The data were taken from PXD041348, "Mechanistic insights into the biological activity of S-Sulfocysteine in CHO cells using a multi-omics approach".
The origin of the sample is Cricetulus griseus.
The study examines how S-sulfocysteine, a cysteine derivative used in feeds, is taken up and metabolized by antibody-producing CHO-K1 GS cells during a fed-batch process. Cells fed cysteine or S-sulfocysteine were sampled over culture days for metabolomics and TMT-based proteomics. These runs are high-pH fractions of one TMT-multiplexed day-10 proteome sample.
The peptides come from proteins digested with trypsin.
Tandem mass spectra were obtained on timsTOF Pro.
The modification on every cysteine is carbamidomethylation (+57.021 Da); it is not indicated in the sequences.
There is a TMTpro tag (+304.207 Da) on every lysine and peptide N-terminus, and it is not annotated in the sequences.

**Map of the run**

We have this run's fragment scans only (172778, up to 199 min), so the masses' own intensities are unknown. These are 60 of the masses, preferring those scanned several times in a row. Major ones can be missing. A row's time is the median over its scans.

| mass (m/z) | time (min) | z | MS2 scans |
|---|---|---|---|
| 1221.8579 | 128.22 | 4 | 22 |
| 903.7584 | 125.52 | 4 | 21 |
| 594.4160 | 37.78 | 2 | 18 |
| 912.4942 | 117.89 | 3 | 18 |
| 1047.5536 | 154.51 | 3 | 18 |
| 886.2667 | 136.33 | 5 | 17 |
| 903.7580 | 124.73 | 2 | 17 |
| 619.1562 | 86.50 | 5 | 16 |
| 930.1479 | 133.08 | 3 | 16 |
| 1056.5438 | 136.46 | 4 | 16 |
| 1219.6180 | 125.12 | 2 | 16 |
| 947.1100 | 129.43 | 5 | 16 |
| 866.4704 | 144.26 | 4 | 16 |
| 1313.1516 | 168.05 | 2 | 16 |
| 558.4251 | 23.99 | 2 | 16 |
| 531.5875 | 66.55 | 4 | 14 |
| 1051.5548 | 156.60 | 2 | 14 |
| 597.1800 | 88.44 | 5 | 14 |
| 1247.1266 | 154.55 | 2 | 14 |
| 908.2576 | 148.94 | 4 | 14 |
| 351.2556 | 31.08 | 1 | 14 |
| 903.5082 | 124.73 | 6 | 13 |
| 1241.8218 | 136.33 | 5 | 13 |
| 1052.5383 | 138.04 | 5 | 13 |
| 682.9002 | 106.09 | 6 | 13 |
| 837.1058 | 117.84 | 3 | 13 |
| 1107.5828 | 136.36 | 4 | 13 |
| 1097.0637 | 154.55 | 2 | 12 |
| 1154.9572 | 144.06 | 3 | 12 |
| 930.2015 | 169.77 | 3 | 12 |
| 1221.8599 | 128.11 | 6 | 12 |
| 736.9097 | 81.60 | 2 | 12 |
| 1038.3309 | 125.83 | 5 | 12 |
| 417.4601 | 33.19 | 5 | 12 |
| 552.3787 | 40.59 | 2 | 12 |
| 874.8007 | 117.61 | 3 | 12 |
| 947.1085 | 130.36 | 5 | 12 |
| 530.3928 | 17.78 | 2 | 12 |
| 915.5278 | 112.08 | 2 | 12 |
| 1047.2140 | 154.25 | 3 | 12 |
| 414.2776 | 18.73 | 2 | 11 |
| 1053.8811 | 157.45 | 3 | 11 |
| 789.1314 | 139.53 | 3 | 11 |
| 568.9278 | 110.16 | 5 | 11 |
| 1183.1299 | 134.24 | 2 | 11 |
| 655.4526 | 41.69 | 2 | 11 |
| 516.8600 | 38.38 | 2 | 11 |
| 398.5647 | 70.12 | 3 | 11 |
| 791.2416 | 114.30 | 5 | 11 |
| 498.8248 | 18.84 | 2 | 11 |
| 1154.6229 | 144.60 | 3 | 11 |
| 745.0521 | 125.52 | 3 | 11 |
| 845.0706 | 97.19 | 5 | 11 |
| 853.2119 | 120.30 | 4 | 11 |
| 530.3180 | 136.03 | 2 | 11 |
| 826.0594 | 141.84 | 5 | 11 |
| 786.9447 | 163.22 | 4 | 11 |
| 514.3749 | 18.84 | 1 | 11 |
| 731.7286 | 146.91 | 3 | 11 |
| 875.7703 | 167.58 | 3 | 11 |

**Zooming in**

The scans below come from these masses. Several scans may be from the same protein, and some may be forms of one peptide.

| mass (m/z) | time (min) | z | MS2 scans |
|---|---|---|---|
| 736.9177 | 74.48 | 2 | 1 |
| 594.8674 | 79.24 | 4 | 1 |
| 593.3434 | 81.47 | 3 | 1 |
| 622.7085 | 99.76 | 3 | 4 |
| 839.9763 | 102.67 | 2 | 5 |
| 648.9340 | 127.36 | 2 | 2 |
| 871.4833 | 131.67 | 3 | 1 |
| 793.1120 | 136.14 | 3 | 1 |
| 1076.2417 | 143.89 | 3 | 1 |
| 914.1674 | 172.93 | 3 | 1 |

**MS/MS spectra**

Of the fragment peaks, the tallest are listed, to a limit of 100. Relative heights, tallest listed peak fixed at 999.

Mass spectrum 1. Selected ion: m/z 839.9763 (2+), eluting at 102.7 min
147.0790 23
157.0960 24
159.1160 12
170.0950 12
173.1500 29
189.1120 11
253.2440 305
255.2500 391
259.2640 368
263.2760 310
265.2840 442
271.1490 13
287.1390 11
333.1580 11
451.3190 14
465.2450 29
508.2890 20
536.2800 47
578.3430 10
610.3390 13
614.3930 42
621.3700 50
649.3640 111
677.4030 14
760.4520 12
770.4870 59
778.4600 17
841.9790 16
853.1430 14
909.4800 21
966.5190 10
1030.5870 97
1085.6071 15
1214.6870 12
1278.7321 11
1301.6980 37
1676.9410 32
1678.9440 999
Sequences that fit:
1) CALPYGVYK [fairly high]
Explained peaks:
451.3190 y1
465.2450 b1
508.2890 a2
536.2800 b2
621.3700 a3
649.3640 b3
909.4800 b5
1030.5870 y6
1678.9440 p

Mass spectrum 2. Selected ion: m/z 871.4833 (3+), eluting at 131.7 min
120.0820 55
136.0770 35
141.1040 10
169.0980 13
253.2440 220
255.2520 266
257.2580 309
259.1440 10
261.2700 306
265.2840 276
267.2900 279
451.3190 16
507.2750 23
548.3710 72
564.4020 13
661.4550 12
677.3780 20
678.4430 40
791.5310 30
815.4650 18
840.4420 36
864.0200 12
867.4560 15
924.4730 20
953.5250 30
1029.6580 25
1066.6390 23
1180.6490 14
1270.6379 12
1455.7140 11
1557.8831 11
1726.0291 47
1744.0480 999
Sequences that fit:
1) SAGAFEGFQAQGQPASLLPK [fairly high]
Explained peaks:
120.0820 immonium F
451.3190 y1
548.3710 y2
661.4550 y3
867.4560 b6
924.4730 b7
1029.6580 y7
1270.6379 b10
1455.7140 b12

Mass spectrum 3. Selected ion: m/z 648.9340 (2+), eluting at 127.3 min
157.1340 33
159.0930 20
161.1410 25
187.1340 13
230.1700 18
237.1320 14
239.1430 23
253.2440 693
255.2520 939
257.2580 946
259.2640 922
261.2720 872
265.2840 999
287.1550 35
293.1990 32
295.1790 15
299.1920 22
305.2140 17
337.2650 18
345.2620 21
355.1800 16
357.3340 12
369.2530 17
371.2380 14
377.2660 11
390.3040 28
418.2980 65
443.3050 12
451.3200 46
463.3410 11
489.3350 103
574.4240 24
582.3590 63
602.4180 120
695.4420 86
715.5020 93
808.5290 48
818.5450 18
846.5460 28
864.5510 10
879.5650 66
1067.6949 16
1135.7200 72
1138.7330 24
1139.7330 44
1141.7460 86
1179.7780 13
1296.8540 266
Sequences that fit: unknown

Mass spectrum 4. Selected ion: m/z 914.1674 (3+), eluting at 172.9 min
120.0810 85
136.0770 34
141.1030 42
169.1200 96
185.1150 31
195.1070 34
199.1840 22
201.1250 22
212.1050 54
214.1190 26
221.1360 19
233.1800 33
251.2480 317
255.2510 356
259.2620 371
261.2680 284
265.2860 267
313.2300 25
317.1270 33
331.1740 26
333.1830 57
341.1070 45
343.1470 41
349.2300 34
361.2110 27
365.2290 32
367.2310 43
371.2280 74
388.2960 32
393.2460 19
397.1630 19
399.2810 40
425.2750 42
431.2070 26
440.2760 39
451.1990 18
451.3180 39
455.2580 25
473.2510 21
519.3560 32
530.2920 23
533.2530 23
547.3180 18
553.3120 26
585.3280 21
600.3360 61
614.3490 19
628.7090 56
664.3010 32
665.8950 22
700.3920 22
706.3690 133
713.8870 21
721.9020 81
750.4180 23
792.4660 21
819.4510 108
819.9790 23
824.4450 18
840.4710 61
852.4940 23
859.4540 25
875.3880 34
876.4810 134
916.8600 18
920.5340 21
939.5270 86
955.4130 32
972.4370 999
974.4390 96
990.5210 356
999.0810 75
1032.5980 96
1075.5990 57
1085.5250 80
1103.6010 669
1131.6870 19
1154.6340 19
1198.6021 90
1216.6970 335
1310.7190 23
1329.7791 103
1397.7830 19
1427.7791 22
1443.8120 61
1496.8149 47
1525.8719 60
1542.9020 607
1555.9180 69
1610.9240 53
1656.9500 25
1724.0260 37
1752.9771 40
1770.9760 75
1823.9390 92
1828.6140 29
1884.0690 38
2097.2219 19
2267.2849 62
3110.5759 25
Sequences that fit:
1) ADTNLGNILLNVLIPPNMPCTR [high]
Explained peaks:
212.1050 internal PN
214.1190 internal NV
343.1470 internal PNM
533.2530 y4
664.3010 y5
706.3690 b4
819.4510 b5
859.4540 b6-NH3
875.3880 y7
876.4810 b6
955.4130 y8-NH3
972.4370 y8
990.5210 b7
1085.5250 y9
1103.6010 b8
1198.6021 y10
1216.6970 b9
1329.7791 b10
1443.8120 b11
1525.8719 b12-NH3
1542.9020 b12

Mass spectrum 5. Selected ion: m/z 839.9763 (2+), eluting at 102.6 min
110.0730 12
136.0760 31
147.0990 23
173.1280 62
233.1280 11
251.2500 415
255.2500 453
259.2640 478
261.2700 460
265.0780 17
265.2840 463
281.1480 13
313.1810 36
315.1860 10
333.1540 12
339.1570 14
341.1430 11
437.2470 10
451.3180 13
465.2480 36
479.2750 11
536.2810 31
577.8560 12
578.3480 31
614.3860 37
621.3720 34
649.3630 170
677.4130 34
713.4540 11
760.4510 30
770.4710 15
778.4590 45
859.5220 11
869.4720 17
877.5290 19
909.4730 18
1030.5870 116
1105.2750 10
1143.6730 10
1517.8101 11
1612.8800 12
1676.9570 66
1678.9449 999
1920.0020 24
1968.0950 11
Same precursor as scan 1 and at about the same time. Shared peaks include that scan's b1, b2, b3, b5, y1 and y6.
Sequences that fit:
1) CALPYGVYK [fairly high]
Explained peaks:
136.0760 immonium Y
437.2470 a1
451.3180 y1
465.2480 b1
536.2810 b2
614.3860 y2
621.3720 a3
649.3630 b3
713.4540 y3
770.4710 y4
909.4730 b5
1030.5870 y6
1143.6730 y7
1678.9449 p

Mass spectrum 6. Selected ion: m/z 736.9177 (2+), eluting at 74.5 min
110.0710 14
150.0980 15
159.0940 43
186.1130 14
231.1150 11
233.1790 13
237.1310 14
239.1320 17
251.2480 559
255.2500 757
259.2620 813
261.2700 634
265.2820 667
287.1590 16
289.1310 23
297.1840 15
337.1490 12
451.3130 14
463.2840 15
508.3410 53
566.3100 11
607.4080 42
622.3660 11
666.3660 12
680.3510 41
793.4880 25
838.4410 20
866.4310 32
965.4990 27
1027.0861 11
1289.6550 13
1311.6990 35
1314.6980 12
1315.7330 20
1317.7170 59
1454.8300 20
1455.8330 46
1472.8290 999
Sequences that fit:
1) SSSNWVGK [fairly high]
Explained peaks:
159.0940 immonium W
508.3410 y2
566.3100 b3
607.4080 y3
680.3510 b4
793.4880 y4
838.4410 a5
866.4310 b5
965.4990 b6
1472.8290 p

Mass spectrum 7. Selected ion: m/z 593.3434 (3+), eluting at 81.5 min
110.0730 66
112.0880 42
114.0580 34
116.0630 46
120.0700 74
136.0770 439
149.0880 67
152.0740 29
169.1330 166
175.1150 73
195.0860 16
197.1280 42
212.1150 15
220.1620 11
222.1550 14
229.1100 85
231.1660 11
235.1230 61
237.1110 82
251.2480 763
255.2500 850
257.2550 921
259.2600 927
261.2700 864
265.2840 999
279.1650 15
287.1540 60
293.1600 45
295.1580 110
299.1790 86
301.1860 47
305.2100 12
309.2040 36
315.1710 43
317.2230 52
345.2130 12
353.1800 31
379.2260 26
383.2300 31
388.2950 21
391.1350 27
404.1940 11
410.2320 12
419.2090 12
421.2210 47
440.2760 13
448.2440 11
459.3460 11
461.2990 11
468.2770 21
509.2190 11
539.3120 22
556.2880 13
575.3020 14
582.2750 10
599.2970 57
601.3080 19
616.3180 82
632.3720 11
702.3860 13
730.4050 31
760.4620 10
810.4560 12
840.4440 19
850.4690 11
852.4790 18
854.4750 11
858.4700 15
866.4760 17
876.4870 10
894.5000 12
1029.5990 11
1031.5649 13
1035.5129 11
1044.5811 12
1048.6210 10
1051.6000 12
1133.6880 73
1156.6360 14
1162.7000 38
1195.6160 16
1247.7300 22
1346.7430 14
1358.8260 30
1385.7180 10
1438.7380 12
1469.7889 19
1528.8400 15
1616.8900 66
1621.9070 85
Sequences that fit:
1) YVYKPVMNR [fairly high]
Explained peaks:
136.0770 immonium Y
175.1150 y1
305.2100 cleaved tag
440.2760 a1
468.2770 b1
599.2970 y5-NH3
616.3180 y5
730.4050 b3
1048.6210 y6
1162.7000 b4
1358.8260 b6

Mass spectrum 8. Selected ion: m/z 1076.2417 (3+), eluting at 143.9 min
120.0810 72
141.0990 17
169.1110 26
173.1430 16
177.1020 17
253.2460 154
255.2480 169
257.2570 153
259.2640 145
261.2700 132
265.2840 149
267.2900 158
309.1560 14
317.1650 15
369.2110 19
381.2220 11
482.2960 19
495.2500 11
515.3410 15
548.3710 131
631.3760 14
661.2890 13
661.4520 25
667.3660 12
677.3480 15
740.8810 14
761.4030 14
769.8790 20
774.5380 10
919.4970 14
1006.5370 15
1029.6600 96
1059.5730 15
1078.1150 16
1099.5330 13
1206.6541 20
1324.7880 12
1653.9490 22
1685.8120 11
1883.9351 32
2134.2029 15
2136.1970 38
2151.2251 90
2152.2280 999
Relative to scan 2, this peptide measures about 614.28 Da heavier. Recurring here: that scan's y2, y3 and y7.
Sequences that fit:
1) LMQQNSAGAFEGFQAQGQPASLLPK [fairly high]
Explained peaks:
120.0810 immonium F
515.3410 y7^2
548.3710 y2
661.4520 y3
774.5380 y4
919.4970 b5
1006.5370 b6
1029.6600 y7
1324.7880 y10-H2O
1685.8120 b13

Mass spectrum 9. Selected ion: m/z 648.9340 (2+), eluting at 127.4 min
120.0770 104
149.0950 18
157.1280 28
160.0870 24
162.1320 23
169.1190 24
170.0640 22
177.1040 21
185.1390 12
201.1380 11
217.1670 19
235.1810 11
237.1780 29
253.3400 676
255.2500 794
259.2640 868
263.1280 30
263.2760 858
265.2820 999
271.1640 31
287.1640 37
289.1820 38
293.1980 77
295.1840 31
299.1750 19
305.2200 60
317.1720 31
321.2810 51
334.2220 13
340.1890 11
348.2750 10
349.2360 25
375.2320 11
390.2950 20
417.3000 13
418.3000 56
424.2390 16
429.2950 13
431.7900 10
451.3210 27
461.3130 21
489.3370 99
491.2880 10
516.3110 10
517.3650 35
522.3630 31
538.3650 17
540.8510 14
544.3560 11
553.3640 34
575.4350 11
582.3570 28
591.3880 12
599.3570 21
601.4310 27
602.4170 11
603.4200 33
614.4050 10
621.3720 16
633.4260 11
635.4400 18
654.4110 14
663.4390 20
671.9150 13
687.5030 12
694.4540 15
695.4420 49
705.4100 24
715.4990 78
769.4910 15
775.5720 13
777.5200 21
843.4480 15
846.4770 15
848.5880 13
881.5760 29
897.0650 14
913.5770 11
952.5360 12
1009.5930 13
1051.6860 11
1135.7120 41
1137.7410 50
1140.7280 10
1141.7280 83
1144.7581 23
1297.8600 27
Sequences that fit: unknown

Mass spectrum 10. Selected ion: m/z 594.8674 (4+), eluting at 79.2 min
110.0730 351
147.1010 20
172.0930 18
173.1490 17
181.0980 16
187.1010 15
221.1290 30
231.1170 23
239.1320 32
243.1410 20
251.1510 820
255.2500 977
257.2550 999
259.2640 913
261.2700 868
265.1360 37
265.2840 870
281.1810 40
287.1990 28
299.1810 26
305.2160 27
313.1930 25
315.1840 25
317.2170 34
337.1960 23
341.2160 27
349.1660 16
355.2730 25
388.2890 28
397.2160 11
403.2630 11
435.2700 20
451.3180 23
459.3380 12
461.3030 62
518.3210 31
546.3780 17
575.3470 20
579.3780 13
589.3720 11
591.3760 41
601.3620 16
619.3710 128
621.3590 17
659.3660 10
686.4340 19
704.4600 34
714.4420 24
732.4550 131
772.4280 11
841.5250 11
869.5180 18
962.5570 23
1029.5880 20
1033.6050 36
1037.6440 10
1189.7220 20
Sequences that fit:
1) GVGTLHLKPTANQK [fairly high]
Explained peaks:
110.0730 immonium H
305.2160 cleaved tag
451.3180 y1
461.3030 b2
518.3210 b3
579.3780 y2
591.3760 a4
601.3620 b4-H2O
619.3710 b4
704.4600 a5
714.4420 b5-H2O
732.4550 b5
841.5250 a6
869.5180 b6
962.5570 y6

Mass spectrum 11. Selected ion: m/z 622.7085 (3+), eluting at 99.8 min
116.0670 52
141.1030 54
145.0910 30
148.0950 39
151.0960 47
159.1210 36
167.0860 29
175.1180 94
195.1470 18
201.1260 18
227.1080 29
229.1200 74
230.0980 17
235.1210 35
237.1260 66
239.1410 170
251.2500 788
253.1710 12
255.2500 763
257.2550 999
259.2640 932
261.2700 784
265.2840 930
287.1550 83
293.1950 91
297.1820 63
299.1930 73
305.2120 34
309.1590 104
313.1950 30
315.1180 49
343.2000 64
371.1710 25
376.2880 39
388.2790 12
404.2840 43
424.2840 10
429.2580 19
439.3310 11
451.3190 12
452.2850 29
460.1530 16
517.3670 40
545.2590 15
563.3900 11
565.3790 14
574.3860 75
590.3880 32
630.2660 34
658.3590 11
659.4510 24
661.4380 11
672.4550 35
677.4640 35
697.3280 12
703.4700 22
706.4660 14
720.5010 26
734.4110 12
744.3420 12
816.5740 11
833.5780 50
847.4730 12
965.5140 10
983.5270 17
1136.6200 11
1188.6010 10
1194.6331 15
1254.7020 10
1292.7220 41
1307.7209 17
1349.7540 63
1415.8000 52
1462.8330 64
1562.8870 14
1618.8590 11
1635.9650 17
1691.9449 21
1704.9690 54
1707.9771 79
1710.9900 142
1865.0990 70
Sequences that fit:
1) VLGPCSDILKR [fairly high]
Explained peaks:
175.1180 y1
305.2120 cleaved tag
376.2880 a1
404.2840 b1
517.3670 b2
574.3860 b3
590.3880 y2-NH3
703.4700 y3-NH3
720.5010 y3
816.5740 y4-NH3
833.5780 y4
1292.7220 y8
1349.7540 y9
1462.8330 y10

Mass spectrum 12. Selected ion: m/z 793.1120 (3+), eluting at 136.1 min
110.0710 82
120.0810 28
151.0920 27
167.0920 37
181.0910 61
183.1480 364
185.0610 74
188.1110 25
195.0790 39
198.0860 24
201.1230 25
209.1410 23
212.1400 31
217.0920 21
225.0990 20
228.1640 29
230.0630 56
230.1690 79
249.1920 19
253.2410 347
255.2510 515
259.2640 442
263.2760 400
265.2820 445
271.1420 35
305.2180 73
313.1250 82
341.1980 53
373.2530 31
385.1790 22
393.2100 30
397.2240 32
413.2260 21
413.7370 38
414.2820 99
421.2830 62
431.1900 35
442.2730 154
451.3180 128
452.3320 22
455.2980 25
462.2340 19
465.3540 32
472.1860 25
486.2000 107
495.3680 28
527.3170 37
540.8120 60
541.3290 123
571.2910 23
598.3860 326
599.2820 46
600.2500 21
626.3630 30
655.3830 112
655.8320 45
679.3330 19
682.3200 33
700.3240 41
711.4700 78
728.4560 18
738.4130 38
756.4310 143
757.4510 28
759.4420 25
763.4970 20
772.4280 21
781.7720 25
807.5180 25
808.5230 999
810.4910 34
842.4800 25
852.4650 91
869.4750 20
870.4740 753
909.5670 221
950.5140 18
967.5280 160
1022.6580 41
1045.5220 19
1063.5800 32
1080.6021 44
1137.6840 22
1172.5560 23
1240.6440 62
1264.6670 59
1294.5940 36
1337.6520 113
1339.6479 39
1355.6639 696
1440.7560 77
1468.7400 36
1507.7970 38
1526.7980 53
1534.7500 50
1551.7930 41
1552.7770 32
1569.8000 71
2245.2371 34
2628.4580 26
Sequences that fit:
1) HVNTNPLCDLTPIFK [high]
Explained peaks:
110.0710 immonium H
120.0810 immonium F
414.2820 a1
442.2730 b1
451.3180 y1
486.2000 internal PLCD
540.8120 b7^2
598.3860 y2
599.2820 internal PLCDL
655.3830 b3
711.4700 y3
738.4130 b4-H2O
756.4310 b4
808.5230 y4
842.4800 a5
852.4650 b5-H2O
870.4740 b5
909.5670 y5
950.5140 b6-NH3
967.5280 b6
1022.6580 y6
1063.5800 b7-NH3
1080.6021 b7
1137.6840 y7
1240.6440 b8
1337.6520 b9-H2O
1355.6639 b9
1440.7560 a10
1468.7400 b10
1551.7930 b11-H2O
1552.7770 b11-NH3
1569.8000 b11

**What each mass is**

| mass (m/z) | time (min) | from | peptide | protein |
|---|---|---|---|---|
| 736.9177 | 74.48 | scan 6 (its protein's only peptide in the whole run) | SSSNWVGK | Metalloendopeptidase (G3GUX9) (rests on one peptide) |
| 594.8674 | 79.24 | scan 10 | GVGTLHLKPTANQK | Nup50 |
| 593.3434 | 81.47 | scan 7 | YVYKPVMNR | Ate1 |
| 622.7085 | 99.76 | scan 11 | VLGPCSDILKR | Prkar1a |
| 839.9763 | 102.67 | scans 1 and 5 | CALPYGVYK | Ate1 |
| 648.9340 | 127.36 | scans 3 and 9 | unknown | - |
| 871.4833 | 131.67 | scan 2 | SAGAFEGFQAQGQPASLLPK | Ate1 |
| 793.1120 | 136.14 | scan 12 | HVNTNPLCDLTPIFK | Nup50 |
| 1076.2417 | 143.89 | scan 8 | LMQQNSAGAFEGFQAQGQPASLLPK | Ate1 |
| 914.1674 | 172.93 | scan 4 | ADTNLGNILLNVLIPPNMPCTR | Nup50 |

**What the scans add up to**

- Scans 1, 2, 5, 7 and 8: 4 peptides of Arginyl-tRNA--protein transferase 1 (Ate1, A0A8C2MA08). These scans cover residues 61-69, 222-246 and 522-530 of its 563 residues.
- Scans 4, 10 and 12: 3 peptides of Nuclear pore complex protein Nup50 (Nup50, A0A3L7IAH2). These scans cover residues 175-189, 378-391 and 398-419 of its 469 residues.